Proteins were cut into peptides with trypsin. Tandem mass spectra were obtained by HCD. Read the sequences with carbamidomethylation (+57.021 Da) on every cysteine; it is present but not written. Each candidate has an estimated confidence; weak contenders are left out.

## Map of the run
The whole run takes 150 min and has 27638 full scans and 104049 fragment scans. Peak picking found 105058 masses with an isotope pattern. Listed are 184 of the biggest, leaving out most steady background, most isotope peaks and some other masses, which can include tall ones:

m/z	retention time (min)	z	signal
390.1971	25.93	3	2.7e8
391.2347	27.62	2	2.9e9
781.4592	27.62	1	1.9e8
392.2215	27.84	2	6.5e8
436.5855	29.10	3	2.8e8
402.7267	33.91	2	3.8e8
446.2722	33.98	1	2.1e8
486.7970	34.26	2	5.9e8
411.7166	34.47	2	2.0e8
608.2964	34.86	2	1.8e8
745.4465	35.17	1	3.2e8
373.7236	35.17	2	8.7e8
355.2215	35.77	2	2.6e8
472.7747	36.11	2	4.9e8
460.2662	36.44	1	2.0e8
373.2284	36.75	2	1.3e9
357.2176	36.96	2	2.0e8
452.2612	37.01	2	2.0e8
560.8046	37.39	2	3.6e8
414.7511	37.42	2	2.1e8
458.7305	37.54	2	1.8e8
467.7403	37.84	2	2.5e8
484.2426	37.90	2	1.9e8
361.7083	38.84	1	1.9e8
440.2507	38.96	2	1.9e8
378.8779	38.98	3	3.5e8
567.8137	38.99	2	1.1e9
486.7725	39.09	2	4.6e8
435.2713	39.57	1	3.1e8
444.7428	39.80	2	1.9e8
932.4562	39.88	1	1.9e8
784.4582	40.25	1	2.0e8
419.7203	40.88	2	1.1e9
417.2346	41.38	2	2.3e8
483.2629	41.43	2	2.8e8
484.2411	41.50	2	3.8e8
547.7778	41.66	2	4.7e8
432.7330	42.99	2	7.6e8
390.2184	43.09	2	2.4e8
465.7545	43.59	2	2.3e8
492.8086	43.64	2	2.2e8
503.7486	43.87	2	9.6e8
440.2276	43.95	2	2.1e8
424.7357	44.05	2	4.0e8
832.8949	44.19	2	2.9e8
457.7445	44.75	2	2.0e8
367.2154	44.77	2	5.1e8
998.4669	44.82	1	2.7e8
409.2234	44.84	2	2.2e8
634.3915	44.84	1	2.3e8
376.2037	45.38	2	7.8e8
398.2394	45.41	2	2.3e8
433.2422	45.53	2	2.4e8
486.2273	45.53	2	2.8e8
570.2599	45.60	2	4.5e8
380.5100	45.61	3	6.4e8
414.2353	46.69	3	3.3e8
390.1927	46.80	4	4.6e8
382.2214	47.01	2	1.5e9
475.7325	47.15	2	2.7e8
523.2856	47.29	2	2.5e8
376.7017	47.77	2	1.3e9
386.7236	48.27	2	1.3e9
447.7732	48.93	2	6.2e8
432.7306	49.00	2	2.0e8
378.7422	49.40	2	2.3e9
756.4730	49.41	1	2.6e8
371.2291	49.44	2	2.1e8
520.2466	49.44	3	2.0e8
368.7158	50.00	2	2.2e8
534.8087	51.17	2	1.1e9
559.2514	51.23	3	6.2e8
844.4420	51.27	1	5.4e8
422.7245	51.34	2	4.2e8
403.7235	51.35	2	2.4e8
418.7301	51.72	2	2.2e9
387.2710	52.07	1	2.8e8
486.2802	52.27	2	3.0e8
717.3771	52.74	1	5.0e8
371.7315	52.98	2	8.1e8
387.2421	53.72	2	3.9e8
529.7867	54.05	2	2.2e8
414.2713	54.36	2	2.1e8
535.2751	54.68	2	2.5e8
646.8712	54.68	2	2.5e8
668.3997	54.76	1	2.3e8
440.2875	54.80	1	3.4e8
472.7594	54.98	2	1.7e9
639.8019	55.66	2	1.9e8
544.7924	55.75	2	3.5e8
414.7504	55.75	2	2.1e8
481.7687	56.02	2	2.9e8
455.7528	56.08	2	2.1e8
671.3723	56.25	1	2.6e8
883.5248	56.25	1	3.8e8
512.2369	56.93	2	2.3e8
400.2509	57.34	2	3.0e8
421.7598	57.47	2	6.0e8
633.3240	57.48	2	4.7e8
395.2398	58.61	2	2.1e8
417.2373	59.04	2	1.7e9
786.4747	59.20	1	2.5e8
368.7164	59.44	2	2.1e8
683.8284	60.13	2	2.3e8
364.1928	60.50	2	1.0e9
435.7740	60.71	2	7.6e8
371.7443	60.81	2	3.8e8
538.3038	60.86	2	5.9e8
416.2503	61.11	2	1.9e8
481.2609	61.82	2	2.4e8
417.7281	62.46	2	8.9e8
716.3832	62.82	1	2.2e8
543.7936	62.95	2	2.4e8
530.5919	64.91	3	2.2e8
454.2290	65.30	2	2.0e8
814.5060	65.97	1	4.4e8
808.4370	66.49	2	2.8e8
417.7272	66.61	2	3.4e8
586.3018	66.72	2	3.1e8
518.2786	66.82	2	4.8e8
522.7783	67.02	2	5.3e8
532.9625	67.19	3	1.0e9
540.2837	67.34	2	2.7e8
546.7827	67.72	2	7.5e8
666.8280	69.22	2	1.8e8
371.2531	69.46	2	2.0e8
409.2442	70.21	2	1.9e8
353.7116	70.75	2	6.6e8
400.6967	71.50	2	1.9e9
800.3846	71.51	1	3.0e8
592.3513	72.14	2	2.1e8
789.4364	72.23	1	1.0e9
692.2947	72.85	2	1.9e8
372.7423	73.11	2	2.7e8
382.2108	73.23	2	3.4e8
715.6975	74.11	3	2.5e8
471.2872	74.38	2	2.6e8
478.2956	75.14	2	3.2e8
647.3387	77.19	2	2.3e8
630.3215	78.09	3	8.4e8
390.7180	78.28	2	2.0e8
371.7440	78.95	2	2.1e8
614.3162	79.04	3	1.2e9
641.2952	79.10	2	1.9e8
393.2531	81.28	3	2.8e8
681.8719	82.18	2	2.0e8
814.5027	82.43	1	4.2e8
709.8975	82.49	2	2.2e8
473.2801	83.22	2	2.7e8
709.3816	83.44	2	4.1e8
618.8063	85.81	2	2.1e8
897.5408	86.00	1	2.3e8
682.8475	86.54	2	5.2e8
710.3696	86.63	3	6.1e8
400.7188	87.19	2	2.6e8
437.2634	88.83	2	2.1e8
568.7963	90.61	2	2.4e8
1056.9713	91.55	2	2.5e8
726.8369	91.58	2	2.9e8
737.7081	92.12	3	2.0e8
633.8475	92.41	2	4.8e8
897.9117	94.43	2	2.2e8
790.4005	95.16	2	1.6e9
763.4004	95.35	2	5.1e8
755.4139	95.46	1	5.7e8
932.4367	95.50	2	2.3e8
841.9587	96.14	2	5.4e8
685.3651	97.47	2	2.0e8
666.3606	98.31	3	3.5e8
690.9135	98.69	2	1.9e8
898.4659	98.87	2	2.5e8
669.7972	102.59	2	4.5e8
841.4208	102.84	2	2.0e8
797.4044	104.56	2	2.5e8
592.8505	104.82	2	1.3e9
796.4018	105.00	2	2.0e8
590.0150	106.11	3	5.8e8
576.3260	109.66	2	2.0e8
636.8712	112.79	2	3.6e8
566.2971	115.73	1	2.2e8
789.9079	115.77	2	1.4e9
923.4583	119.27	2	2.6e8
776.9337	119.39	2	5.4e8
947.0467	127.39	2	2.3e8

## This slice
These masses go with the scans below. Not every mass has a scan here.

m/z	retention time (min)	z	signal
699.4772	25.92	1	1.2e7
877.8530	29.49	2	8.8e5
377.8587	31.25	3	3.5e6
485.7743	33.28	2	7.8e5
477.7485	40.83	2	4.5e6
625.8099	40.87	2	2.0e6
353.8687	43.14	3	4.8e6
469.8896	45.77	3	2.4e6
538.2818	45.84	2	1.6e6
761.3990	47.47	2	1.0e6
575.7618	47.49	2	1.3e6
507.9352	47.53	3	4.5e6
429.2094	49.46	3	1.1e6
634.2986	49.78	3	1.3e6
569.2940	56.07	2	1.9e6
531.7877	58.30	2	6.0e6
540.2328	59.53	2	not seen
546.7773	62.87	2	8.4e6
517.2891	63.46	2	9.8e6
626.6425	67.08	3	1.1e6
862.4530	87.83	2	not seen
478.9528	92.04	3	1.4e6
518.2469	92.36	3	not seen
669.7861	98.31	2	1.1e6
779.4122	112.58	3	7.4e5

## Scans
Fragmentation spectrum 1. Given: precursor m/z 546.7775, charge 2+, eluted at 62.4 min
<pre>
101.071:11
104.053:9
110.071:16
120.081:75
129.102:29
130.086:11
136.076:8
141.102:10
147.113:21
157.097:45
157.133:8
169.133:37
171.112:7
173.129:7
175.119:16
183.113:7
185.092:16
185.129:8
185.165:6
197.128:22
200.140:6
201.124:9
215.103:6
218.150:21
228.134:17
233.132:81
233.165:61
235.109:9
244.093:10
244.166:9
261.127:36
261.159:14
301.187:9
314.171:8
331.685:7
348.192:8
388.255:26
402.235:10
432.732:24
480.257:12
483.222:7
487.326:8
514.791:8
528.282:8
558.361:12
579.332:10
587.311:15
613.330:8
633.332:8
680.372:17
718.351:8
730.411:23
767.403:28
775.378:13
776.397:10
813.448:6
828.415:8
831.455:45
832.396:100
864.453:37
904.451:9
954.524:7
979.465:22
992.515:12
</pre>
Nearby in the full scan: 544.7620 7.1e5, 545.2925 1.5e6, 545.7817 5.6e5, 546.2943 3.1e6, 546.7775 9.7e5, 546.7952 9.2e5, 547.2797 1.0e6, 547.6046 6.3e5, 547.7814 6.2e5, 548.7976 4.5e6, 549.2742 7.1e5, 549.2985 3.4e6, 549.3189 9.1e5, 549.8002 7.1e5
Suggested sequence: LFGGMGQTGPK
P(correct): 99%
Ion assignments:
* 147.113 = y1
* 244.166 = y2
* 301.187 = y3
* 402.235 = y4
* 587.311 = y6
* 718.351 = y7
* 775.378 = y8
* 832.396 = y9
* 979.465 = y10
* 261.159 = b2
* 129.102 = y1-H2O
* 130.086 = y1-NH3
* 233.165 = a2
* 101.071 = Q immonium
* 104.053 = M immonium
* 120.081 = F immonium

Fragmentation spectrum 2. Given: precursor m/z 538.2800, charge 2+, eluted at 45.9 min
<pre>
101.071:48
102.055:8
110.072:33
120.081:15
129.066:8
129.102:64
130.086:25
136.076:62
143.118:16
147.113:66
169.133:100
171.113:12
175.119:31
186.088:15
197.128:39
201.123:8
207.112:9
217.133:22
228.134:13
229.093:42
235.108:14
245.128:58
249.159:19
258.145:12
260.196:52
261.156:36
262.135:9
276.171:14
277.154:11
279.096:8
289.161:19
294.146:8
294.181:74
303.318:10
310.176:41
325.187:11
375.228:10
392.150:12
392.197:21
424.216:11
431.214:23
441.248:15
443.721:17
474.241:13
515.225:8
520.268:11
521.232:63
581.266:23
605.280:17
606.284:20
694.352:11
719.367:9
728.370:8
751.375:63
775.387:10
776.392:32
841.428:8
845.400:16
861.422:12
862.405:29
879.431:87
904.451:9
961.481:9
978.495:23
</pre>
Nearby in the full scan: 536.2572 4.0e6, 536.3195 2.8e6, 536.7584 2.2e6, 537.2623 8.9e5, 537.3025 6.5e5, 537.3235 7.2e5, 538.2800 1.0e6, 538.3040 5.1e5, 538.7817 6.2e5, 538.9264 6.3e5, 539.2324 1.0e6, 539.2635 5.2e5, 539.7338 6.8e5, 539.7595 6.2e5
Suggested sequence: PVQGIYENR
P(correct): 99%
Ion assignments:
* 175.119 = y1
* 289.161 = y2
* 581.266 = y4
* 694.352 = y5
* 751.375 = y6
* 879.431 = y7
* 978.495 = y8
* 197.128 = b2
* 325.187 = b3
* 861.422 = y7-H2O
* 862.405 = y7-NH3
* 431.214 = y7-H2O²⁺
* 961.481 = y8-NH3
* 169.133 = a2
* 101.071 = Q immonium
* 102.055 = E immonium
* 136.076 = Y immonium

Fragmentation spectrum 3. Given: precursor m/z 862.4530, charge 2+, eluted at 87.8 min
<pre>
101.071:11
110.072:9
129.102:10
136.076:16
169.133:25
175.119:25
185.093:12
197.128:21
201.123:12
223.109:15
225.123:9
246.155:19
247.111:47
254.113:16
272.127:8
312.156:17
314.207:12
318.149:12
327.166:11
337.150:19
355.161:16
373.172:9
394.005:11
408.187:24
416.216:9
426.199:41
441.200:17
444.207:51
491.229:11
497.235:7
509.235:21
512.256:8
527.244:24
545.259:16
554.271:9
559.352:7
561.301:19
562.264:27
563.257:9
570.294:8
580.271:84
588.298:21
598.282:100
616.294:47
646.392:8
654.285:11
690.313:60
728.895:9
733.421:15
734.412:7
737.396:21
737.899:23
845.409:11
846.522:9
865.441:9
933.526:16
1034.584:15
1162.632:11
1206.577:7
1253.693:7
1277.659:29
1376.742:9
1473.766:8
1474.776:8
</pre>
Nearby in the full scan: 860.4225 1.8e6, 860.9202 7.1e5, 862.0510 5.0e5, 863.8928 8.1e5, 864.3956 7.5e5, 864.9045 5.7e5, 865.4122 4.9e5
Suggested sequence: SYPVDQTSLSSGTLIR
P(correct): 90%
Ion assignments:
* 175.119 = y1
* 559.352 = y5
* 646.392 = y6
* 733.421 = y7
* 933.526 = y9
* 1034.584 = y10
* 1162.632 = y11
* 1277.659 = y12
* 1376.742 = y13
* 1473.766 = y14
* 737.396 = y14²⁺
* 690.313 = b6
* 728.895 = y14-NH3²⁺
* 223.109 = a2
* 312.156 = int(PVD)
* 444.207 = int(VDQT)
* 101.071 = Q immonium
* 136.076 = Y immonium
* 737.899 = y14²⁺+i
* 1474.776 = y14+i

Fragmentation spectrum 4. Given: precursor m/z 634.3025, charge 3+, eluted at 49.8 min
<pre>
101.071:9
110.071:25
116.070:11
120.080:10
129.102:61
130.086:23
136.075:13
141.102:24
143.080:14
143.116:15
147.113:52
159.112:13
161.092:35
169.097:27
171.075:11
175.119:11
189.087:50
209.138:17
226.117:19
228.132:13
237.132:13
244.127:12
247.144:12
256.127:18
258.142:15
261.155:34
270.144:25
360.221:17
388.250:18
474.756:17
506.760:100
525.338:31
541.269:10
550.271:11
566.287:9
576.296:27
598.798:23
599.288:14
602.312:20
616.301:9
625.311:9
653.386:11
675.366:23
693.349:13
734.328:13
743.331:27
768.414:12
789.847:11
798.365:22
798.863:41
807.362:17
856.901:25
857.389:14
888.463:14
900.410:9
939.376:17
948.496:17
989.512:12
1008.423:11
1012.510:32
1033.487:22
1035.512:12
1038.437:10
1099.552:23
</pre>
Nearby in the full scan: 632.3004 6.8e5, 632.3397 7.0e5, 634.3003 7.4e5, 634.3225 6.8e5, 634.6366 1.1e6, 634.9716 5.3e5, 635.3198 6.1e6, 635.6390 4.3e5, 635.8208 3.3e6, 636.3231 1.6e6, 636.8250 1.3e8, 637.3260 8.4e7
Suggested sequence: TSVQEDDHTNVVSEVNK
P(correct): 99%
Ion assignments:
* 147.113 = y1
* 261.155 = y2
* 360.221 = y3
* 576.296 = y5
* 675.366 = y6
* 888.463 = y8
* 989.512 = y9
* 743.331 = y13²⁺
* 807.362 = y14²⁺
* 856.901 = y15²⁺
* 900.410 = y16²⁺
* 189.087 = b2
* 129.102 = y1-H2O
* 130.086 = y1-NH3
* 244.127 = y2-NH3
* 734.328 = y13-H2O²⁺
* 798.365 = y14-H2O²⁺
* 798.863 = y14-NH3²⁺
* 171.075 = b2-H2O
* 270.144 = b3-H2O
* 161.092 = a2
* 101.071 = Q immonium
* 110.071 = H immonium
Probably mixed in: APSPM[Oxidation]DQPPAIK (2+, m/z 634.32): b2 169.097, b3 256.127, y5 525.338, y7 768.414, y9 1012.510

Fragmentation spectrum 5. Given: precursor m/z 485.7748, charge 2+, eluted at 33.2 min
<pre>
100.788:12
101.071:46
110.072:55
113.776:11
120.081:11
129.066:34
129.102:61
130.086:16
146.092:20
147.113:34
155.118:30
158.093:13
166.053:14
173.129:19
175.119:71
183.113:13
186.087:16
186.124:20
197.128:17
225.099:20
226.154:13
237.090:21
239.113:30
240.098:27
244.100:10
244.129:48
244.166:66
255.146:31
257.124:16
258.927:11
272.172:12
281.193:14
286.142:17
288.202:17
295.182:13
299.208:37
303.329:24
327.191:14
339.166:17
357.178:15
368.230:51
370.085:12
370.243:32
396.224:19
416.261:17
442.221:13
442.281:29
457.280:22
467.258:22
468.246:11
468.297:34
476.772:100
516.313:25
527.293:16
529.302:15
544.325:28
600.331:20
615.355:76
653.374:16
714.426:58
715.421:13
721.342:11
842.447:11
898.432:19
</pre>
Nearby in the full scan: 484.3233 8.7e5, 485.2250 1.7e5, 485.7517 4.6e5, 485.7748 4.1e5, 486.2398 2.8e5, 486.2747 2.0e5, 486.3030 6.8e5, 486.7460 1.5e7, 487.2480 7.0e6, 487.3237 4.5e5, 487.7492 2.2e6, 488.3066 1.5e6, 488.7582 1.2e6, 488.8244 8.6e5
Suggested sequence: QQVAQQLR
P(correct): 99%
Ion assignments:
* 175.119 = y1
* 288.202 = y2
* 416.261 = y3
* 544.325 = y4
* 615.355 = y5
* 714.426 = y6
* 257.124 = b2
* 158.093 = y1-NH3
* 527.293 = y4-NH3
* 239.113 = b2-H2O
* 240.098 = b2-NH3
* 339.166 = b3-NH3
* 101.071 = a1
* 476.772 = precursor-H2O²⁺

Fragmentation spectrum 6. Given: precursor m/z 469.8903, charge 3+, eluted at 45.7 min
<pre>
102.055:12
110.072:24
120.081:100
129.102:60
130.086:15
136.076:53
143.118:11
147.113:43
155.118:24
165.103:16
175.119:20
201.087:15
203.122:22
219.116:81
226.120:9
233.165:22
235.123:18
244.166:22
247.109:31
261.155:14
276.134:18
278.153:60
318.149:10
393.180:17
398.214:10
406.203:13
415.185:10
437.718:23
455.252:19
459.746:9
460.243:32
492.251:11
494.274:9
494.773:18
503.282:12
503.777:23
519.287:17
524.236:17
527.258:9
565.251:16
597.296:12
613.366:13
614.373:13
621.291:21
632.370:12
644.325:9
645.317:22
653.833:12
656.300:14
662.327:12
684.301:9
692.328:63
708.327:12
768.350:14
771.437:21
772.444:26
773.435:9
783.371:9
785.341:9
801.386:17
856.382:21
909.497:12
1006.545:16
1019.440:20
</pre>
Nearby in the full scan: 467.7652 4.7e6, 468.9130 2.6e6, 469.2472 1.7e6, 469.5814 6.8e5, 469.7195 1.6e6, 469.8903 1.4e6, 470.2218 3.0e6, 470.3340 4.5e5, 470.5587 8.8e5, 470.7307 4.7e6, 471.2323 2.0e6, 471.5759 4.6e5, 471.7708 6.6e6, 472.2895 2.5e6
Suggested sequence: IFQYAEEEHNK
P(correct): 99%
Ion assignments:
* 147.113 = y1
* 398.214 = y3
* 527.258 = y4
* 656.300 = y5
* 785.341 = y6
* 856.382 = y7
* 1019.440 = y8
* 129.102 = y1-H2O
* 130.086 = y1-NH3
* 565.251 = b9-H2O²⁺
* 233.165 = a2
* 102.055 = E immonium
* 110.072 = H immonium
* 120.081 = F immonium
* 136.076 = Y immonium

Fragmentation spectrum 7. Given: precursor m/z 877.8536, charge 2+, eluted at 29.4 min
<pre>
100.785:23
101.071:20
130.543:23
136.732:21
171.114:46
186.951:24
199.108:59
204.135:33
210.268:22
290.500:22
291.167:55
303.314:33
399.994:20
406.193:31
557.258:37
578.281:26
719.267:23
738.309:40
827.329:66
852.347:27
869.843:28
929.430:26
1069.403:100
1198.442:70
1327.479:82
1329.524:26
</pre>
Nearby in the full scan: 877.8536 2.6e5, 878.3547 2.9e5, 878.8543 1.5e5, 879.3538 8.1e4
Suggested sequence: TPTQEEGCNCATDSGK
P(correct): 99%
Ion assignments:
* 204.135 = y2
* 291.167 = y3
* 406.193 = y4
* 578.281 = y6
* 738.309 = y7
* 852.347 = y8
* 1069.403 = y10
* 1198.442 = y11
* 1327.479 = y12
* 827.329 = y15²⁺
* 199.108 = b2
* 557.258 = b5
* 719.267 = y13-H2O²⁺
* 171.114 = a2
* 101.071 = Q immonium

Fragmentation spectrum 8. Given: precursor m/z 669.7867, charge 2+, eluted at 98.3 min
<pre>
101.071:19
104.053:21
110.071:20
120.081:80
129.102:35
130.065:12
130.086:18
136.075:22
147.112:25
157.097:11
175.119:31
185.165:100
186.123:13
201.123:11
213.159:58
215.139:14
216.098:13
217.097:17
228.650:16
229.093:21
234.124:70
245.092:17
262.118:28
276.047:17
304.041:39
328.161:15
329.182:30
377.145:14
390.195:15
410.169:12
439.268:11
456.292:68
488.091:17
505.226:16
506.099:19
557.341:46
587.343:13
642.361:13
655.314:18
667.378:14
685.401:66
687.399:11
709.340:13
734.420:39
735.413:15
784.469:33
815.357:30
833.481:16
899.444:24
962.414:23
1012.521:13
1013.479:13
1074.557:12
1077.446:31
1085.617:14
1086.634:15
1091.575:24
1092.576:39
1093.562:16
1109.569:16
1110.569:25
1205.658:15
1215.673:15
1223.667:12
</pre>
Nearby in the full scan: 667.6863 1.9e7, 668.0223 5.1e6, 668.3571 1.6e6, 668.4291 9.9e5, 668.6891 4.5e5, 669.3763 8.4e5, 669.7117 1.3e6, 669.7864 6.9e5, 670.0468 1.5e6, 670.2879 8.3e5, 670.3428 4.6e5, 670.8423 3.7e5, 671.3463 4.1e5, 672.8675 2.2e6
Suggested sequence: NFDFFYDNEK
P(correct): 99%
Ion assignments:
* 147.112 = y1
* 390.195 = y3
* 505.226 = y4
* 815.357 = y6
* 962.414 = y7
* 1077.446 = y8
* 262.118 = b2
* 377.145 = b3
* 129.102 = y1-H2O
* 130.086 = y1-NH3
* 245.092 = b2-NH3
* 234.124 = a2
* 410.169 = int(FDF)
* 120.081 = F immonium
* 136.075 = Y immonium
Probably mixed in: LVELLSHESTLVQTPALR (3+, m/z 669.38): y1 175.119, b2 213.159, y4 456.292, y5 557.341, y6 685.401, y7 784.469

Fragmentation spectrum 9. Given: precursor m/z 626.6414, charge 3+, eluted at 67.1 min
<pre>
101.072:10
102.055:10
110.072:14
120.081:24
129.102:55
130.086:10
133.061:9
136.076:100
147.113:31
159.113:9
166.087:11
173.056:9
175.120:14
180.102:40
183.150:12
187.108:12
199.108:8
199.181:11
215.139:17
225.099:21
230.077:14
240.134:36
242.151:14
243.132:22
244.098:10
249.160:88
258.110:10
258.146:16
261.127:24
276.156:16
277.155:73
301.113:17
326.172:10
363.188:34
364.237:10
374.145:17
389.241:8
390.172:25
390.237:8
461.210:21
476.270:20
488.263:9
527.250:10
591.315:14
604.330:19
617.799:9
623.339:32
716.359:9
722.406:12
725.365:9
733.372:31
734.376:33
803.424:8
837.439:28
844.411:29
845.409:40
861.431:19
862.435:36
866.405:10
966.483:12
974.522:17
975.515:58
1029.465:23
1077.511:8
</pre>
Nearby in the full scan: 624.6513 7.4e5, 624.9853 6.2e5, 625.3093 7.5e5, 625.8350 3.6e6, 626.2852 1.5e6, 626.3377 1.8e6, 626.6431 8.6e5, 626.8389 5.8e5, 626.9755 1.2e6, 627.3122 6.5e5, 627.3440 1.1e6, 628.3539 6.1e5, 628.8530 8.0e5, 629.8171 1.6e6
Suggested sequence: EKPLNSDQEDVFISEK
P(correct): 99%
Ion assignments:
* 147.113 = y1
* 276.156 = y2
* 363.188 = y3
* 476.270 = y4
* 623.339 = y5
* 722.406 = y6
* 837.439 = y7
* 966.483 = y8
* 258.146 = b2
* 866.405 = b15²⁺
* 129.102 = y1-H2O
* 130.086 = y1-NH3
* 1077.511 = y9-NH3
* 240.134 = b2-H2O
* 326.172 = b6-H2O²⁺
* 102.055 = a1
* 101.072 = Q immonium
* 120.081 = F immonium

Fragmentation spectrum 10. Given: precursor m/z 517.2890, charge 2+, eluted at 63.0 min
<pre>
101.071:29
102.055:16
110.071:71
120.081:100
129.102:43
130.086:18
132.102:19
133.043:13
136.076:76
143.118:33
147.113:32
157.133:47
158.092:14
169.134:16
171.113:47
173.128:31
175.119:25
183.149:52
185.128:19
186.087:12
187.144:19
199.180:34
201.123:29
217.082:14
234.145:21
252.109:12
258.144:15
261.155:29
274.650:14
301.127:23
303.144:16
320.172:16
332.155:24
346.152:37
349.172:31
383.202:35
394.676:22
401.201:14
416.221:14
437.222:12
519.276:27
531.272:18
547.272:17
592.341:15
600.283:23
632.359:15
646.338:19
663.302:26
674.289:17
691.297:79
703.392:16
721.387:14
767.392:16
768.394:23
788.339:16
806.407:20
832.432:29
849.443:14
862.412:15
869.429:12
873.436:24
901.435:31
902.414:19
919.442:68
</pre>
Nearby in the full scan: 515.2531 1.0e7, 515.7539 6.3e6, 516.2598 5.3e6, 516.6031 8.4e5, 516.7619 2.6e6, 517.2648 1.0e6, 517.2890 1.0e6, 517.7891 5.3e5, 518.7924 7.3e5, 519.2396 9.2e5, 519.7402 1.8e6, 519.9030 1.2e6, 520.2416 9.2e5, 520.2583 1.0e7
Suggested sequence: ALQEAFINK
P(correct): 99%
Ion assignments:
* 147.113 = y1
* 261.155 = y2
* 592.341 = y5
* 721.387 = y6
* 849.443 = y7
* 185.128 = b2
* 129.102 = y1-H2O
* 130.086 = y1-NH3
* 416.221 = y7-H2O²⁺
* 157.133 = a2
* 101.071 = Q immonium
* 102.055 = E immonium
* 120.081 = F immonium

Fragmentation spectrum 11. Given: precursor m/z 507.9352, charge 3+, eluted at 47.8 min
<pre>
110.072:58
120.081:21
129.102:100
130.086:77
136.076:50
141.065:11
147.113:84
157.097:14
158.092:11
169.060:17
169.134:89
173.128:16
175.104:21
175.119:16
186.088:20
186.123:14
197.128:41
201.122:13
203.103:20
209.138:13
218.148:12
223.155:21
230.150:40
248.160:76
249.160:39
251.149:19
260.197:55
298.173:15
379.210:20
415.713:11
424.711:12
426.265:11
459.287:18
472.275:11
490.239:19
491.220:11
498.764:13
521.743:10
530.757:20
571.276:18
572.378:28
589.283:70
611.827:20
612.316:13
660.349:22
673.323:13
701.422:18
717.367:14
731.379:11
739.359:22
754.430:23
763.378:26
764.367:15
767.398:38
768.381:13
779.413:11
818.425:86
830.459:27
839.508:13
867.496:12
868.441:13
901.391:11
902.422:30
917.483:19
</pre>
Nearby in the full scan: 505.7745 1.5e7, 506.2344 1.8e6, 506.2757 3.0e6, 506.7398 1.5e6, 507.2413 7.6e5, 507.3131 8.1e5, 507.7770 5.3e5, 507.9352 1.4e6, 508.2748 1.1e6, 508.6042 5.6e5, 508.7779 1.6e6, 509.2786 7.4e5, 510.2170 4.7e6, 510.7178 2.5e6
Suggested sequence: TTPPASVHSATPDIK
P(correct): 99%
Ion assignments:
* 147.113 = y1
* 260.197 = y2
* 472.275 = y4
* 731.379 = y7
* 868.441 = y8
* 611.827 = y12²⁺
* 660.349 = y13²⁺
* 203.103 = b2
* 129.102 = y1-H2O
* 130.086 = y1-NH3
* 110.072 = H immonium

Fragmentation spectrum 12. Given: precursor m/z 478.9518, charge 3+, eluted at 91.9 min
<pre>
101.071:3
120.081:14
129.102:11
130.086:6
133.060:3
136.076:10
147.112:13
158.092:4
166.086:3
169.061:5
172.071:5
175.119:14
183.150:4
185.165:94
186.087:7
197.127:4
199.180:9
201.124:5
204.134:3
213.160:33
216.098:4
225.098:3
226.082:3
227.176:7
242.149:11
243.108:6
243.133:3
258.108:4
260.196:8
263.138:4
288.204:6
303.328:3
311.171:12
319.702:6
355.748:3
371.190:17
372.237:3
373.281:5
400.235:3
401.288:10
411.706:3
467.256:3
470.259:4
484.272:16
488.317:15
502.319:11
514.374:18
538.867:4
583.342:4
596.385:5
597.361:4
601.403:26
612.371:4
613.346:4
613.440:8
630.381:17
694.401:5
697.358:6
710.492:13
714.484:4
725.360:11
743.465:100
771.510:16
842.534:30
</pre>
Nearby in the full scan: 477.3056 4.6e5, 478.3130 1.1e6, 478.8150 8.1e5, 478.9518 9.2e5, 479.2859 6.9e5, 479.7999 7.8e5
Suggested sequence: NEDRPLPVLLLR
P(correct): 99%
Ion assignments:
* 175.119 = y1
* 288.204 = y2
* 401.288 = y3
* 514.374 = y4
* 613.440 = y5
* 710.492 = y6
* 355.748 = y6²⁺
* 538.867 = y9²⁺
* 596.385 = y10²⁺
* 725.360 = b6
* 411.706 = b7²⁺
* 158.092 = y1-NH3
* 226.082 = b2-H2O
* 216.098 = a2

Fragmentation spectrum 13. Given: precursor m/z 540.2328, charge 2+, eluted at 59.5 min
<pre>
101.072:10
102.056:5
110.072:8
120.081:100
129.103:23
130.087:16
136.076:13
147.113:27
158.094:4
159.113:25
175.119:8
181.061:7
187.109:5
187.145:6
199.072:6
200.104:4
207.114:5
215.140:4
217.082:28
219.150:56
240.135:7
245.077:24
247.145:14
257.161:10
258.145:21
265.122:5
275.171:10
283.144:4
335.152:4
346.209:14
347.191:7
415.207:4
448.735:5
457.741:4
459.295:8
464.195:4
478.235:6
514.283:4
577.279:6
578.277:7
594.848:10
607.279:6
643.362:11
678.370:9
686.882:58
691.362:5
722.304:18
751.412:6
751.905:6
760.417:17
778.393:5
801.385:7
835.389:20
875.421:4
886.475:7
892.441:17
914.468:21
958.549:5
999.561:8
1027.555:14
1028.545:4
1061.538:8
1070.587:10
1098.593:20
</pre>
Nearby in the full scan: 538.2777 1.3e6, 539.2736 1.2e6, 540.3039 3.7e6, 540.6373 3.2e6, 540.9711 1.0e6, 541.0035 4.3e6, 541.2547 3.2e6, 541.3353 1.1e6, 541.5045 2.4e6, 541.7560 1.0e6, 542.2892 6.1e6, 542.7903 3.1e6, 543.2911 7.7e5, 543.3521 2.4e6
Suggested sequence: DELDEMAEK
P(correct): 99%
Ion assignments:
* 147.113 = y1
* 347.191 = y3
* 478.235 = y4
* 607.279 = y5
* 722.304 = y6
* 835.389 = y7
* 245.077 = b2
* 129.103 = y1-H2O
* 130.087 = y1-NH3
* 258.145 = y2-H2O
* 217.082 = a2
* 102.056 = E immonium

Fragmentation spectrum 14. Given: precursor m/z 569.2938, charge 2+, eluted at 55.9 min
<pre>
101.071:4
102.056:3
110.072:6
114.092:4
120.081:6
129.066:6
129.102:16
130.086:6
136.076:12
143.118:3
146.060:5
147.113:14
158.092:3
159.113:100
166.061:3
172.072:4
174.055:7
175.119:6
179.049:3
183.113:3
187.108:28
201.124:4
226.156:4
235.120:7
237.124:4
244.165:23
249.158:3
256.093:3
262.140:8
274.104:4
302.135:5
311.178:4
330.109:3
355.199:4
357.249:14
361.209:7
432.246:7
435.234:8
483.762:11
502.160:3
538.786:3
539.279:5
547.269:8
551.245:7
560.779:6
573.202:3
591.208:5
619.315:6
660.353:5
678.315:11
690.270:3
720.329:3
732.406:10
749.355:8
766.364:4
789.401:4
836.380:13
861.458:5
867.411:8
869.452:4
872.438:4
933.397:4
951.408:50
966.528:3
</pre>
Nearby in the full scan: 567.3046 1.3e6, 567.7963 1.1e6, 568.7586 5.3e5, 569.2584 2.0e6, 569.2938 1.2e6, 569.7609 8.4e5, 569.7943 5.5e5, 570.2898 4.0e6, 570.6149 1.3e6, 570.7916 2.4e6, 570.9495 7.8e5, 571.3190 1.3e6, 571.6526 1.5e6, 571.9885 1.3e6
Suggested sequence: no peptide assigned
Part of the spectrum fits: SVDSAMDAVDK (2+, m/z 569.26): y1 147.113, b2 187.108, y2 262.140, b3 302.135, y3 361.209, y4 432.246, y5 547.269, y6 678.315, y8 836.380, y9 951.408

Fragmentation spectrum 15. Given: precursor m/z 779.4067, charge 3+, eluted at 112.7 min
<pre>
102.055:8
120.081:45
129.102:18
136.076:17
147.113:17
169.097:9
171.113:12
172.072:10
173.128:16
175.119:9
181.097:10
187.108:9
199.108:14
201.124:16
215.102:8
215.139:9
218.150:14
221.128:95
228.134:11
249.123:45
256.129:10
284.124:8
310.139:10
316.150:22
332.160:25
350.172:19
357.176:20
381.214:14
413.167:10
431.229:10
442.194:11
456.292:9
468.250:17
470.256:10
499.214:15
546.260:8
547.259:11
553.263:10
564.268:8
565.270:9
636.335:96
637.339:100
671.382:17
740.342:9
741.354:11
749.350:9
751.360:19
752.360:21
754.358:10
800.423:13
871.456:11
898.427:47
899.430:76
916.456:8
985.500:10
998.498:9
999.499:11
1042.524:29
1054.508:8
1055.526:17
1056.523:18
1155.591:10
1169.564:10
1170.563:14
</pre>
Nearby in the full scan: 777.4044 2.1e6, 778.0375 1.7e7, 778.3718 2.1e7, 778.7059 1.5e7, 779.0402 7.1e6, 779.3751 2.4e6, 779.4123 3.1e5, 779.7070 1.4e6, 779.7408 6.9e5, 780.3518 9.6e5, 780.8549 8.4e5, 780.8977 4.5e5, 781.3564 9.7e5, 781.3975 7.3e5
Suggested sequence: LNELPEADISVLGNAETNPALR
P(correct): 90%
Ion assignments:
* 175.119 = y1
* 456.292 = y4
* 671.382 = y6
* 800.423 = y7
* 871.456 = y8
* 985.500 = y9
* 1042.524 = y10
* 1155.591 = y11
* 228.134 = b2
* 357.176 = b3
* 470.256 = b4
* 102.055 = E immonium

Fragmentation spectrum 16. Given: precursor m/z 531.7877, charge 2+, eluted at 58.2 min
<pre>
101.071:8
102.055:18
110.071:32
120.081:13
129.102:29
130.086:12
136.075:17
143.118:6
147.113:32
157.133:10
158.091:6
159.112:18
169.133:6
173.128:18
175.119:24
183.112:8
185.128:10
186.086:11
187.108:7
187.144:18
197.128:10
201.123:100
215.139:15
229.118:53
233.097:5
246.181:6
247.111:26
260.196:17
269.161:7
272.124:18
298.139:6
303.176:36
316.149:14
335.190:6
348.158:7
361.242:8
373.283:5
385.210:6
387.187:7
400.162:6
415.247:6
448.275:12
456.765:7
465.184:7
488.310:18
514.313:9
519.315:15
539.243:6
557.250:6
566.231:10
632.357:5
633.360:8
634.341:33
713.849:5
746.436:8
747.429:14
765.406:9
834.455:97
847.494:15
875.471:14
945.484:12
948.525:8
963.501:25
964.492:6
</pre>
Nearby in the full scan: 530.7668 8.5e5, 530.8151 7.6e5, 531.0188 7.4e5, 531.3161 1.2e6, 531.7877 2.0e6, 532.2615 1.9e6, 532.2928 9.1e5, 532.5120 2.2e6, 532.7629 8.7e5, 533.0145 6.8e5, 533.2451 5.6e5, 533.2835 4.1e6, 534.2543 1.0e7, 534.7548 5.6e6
Suggested sequence: VESLDASTLK
P(correct): 99%
Ion assignments:
* 147.113 = y1
* 260.196 = y2
* 361.242 = y3
* 448.275 = y4
* 519.315 = y5
* 634.341 = y6
* 747.429 = y7
* 834.455 = y8
* 963.501 = y9
* 229.118 = b2
* 316.149 = b3
* 129.102 = y1-H2O
* 130.086 = y1-NH3
* 945.484 = y9-H2O
* 298.139 = b3-H2O
* 201.123 = a2
* 187.144 = int(TL-CO)
* 197.128 = int(TL-H2O)
* 215.139 = int(TL)
* 387.187 = int(SLDA)
* 102.055 = E immonium

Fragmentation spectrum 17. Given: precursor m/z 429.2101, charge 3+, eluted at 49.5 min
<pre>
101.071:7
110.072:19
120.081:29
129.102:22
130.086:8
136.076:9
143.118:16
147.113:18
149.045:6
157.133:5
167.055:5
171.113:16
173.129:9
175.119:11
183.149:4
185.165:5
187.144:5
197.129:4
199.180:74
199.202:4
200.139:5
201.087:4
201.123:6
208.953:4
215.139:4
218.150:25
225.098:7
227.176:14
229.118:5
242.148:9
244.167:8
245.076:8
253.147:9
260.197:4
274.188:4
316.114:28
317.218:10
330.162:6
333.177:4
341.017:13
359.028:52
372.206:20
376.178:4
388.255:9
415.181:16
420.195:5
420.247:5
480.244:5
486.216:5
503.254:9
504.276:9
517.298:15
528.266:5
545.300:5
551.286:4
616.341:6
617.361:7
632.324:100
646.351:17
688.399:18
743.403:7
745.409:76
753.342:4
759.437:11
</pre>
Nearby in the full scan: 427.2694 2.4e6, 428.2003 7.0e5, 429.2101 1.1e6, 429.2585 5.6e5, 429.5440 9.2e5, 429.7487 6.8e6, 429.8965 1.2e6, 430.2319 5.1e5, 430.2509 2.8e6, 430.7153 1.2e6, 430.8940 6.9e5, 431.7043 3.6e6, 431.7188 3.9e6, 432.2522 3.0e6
Suggested sequence: PAHNLSDAFGEK
P(correct): 85%
Ion assignments:
* 147.113 = y1
* 333.177 = y3
* 480.244 = y4
* 551.286 = y5
* 753.342 = y7
* 420.195 = b4
* 129.102 = y1-H2O
* 130.086 = y1-NH3
* 110.072 = H immonium
* 120.081 = F immonium

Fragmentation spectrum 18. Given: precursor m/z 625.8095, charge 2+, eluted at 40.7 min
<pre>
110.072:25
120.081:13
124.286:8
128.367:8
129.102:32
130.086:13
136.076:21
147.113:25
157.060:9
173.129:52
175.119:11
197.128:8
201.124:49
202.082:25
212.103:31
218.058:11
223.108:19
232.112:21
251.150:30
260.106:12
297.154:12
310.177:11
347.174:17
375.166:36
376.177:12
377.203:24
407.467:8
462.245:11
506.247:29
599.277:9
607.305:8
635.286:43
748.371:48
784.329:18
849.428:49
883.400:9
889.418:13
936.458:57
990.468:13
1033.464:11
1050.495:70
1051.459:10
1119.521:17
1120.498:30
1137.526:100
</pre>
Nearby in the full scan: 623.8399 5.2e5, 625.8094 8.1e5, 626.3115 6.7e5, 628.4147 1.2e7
Suggested sequence: ISNSTIEETEK
P(correct): 99%
Ion assignments:
* 147.113 = y1
* 377.203 = y3
* 506.247 = y4
* 635.286 = y5
* 748.371 = y6
* 849.428 = y7
* 936.458 = y8
* 1050.495 = y9
* 1137.526 = y10
* 201.124 = b2
* 129.102 = y1-H2O
* 130.086 = y1-NH3
* 1033.464 = y9-NH3
* 1119.521 = y10-H2O
* 1120.498 = y10-NH3
* 297.154 = b3-H2O
* 173.129 = a2
* 202.082 = int(SN)

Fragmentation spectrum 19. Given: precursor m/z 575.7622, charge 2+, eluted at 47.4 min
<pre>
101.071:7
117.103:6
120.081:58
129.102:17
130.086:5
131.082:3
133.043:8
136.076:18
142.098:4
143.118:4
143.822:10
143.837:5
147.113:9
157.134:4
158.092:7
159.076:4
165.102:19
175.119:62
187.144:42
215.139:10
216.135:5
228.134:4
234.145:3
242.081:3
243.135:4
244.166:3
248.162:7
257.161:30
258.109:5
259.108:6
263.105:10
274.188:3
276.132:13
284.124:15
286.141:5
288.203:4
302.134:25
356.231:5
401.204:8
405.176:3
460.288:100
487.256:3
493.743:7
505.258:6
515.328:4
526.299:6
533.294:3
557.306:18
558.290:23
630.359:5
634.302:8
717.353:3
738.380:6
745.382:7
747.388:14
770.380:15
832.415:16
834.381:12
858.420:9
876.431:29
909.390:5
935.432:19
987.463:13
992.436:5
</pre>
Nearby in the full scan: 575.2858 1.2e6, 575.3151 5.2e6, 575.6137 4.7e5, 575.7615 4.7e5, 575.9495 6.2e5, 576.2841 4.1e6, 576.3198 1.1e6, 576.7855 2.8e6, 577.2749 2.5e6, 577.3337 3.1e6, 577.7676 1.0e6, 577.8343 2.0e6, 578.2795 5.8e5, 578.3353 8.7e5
Suggested sequence: ASCSDDNILR
P(correct): 90%
Ion assignments:
* 175.119 = y1
* 288.203 = y2
* 515.328 = y4
* 630.359 = y5
* 745.382 = y6
* 832.415 = y7
* 159.076 = b2
* 158.092 = y1-NH3
* 131.082 = a2
* 133.043 = C(cam) immonium

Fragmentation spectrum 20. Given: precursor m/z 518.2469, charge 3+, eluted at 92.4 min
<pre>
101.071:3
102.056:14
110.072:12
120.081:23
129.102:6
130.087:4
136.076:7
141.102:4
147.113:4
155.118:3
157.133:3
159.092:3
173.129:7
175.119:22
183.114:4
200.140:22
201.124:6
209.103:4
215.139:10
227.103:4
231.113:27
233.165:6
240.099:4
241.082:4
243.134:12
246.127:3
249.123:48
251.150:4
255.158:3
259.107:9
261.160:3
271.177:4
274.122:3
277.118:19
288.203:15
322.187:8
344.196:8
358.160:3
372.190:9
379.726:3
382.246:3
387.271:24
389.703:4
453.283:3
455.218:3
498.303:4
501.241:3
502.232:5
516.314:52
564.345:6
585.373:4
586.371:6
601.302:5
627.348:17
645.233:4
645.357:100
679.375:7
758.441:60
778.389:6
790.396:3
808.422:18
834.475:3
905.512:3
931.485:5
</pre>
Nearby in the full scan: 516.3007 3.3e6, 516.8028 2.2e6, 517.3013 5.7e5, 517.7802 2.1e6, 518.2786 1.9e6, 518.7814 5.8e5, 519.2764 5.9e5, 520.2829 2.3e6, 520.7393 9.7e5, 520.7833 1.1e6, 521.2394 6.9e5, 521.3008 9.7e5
Suggested sequence: unidentified

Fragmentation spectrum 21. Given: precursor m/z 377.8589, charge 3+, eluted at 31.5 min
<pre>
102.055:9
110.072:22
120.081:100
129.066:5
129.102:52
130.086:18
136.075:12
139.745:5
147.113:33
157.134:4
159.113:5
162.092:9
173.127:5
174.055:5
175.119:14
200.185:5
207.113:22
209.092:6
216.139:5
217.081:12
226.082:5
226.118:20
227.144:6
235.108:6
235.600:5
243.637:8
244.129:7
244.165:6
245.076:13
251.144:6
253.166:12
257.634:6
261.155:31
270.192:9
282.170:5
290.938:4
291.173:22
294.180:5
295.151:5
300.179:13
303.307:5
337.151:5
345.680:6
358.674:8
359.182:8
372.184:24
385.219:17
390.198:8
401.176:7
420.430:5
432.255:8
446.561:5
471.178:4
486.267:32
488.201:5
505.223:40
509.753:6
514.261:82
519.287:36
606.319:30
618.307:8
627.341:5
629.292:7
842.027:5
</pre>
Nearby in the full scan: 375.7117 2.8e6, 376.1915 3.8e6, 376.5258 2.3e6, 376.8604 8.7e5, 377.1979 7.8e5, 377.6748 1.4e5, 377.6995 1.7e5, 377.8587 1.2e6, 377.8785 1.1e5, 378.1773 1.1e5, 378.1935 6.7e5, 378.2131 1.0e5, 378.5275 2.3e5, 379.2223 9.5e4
Suggested sequence: IRDELDENK
P(correct): 99%
Ion assignments:
* 147.113 = y1
* 261.155 = y2
* 390.198 = y3
* 505.223 = y4
* 618.307 = y5
* 270.192 = b2
* 385.219 = b3
* 514.261 = b4
* 257.634 = b4²⁺
* 627.341 = b5
* 129.102 = y1-H2O
* 130.086 = y1-NH3
* 244.129 = y2-NH3
* 488.201 = y4-NH3
* 253.166 = b2-NH3
* 486.267 = a4
* 372.184 = precursor-NH3³⁺
* 401.176 = int(RDE)
* 102.055 = E immonium

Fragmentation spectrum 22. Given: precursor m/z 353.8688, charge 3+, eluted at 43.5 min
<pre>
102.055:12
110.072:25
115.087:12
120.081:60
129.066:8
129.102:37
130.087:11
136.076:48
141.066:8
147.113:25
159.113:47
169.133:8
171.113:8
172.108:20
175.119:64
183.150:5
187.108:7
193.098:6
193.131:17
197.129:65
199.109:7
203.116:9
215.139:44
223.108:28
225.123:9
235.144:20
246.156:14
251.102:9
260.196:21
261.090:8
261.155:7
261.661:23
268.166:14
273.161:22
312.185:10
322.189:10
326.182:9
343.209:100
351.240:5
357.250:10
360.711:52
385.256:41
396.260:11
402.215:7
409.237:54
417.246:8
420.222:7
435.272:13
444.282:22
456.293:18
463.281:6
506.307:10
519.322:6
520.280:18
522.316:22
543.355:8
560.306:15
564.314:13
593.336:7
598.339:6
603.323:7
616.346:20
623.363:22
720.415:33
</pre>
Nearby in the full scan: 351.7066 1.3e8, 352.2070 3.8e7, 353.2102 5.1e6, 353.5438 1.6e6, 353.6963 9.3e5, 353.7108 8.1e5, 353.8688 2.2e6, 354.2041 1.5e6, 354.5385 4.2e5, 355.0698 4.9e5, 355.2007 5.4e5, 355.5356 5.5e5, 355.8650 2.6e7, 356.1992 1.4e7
Suggested sequence: no reliable match

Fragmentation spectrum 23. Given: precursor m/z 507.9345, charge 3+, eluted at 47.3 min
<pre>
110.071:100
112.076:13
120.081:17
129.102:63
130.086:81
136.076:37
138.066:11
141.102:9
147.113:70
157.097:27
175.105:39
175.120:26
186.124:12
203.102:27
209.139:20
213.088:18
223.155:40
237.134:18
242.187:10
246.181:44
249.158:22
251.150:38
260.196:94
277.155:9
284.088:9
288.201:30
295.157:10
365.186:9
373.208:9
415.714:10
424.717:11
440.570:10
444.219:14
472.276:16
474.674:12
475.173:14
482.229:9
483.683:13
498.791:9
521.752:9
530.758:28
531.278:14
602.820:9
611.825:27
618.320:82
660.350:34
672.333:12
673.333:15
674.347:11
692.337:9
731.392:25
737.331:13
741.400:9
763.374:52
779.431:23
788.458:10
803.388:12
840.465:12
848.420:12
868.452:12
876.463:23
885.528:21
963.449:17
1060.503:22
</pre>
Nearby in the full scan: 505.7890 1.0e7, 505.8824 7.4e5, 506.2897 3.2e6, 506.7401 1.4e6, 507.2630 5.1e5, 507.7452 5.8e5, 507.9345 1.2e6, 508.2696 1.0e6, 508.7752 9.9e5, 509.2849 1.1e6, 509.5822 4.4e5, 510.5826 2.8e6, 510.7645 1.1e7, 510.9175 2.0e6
The same precursor as scan 11. Recurring here: scan 11's b2, y1, y2, y4, y7, y8, y12²⁺ and y13²⁺.
Suggested sequence: TTPPASVHSATPDIK
P(correct): 99%
Ion assignments:
* 147.113 = y1
* 260.196 = y2
* 472.276 = y4
* 731.392 = y7
* 868.452 = y8
* 611.825 = y12²⁺
* 660.350 = y13²⁺
* 440.570 = y13³⁺
* 203.102 = b2
* 129.102 = y1-H2O
* 130.086 = y1-NH3
* 242.187 = y2-H2O
* 602.820 = y12-H2O²⁺
* 175.105 = a2
* 110.071 = H immonium

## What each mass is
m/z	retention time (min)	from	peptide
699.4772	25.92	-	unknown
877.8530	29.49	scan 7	TPTQEEGCNCATDSGK
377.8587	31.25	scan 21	IRDELDENK
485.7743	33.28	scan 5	QQVAQQLR
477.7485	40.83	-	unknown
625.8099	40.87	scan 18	ISNSTIEETEK
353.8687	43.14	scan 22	unknown
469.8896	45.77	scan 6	IFQYAEEEHNK
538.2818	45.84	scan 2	PVQGIYENR
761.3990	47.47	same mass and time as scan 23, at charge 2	TTPPASVHSATPDIK
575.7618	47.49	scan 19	ASCSDDNILR
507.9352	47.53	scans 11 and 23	TTPPASVHSATPDIK
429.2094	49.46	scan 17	PAHNLSDAFGEK
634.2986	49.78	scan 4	TSVQEDDHTNVVSEVNK
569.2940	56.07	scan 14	unknown
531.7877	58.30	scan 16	VESLDASTLK
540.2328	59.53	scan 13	DELDEMAEK
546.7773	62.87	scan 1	LFGGMGQTGPK
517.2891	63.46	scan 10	ALQEAFINK
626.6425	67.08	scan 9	EKPLNSDQEDVFISEK
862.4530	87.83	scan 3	SYPVDQTSLSSGTLIR
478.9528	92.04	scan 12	NEDRPLPVLLLR
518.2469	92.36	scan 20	unknown
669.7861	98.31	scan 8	NFDFFYDNEK
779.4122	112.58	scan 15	LNELPEADISVLGNAETNPALR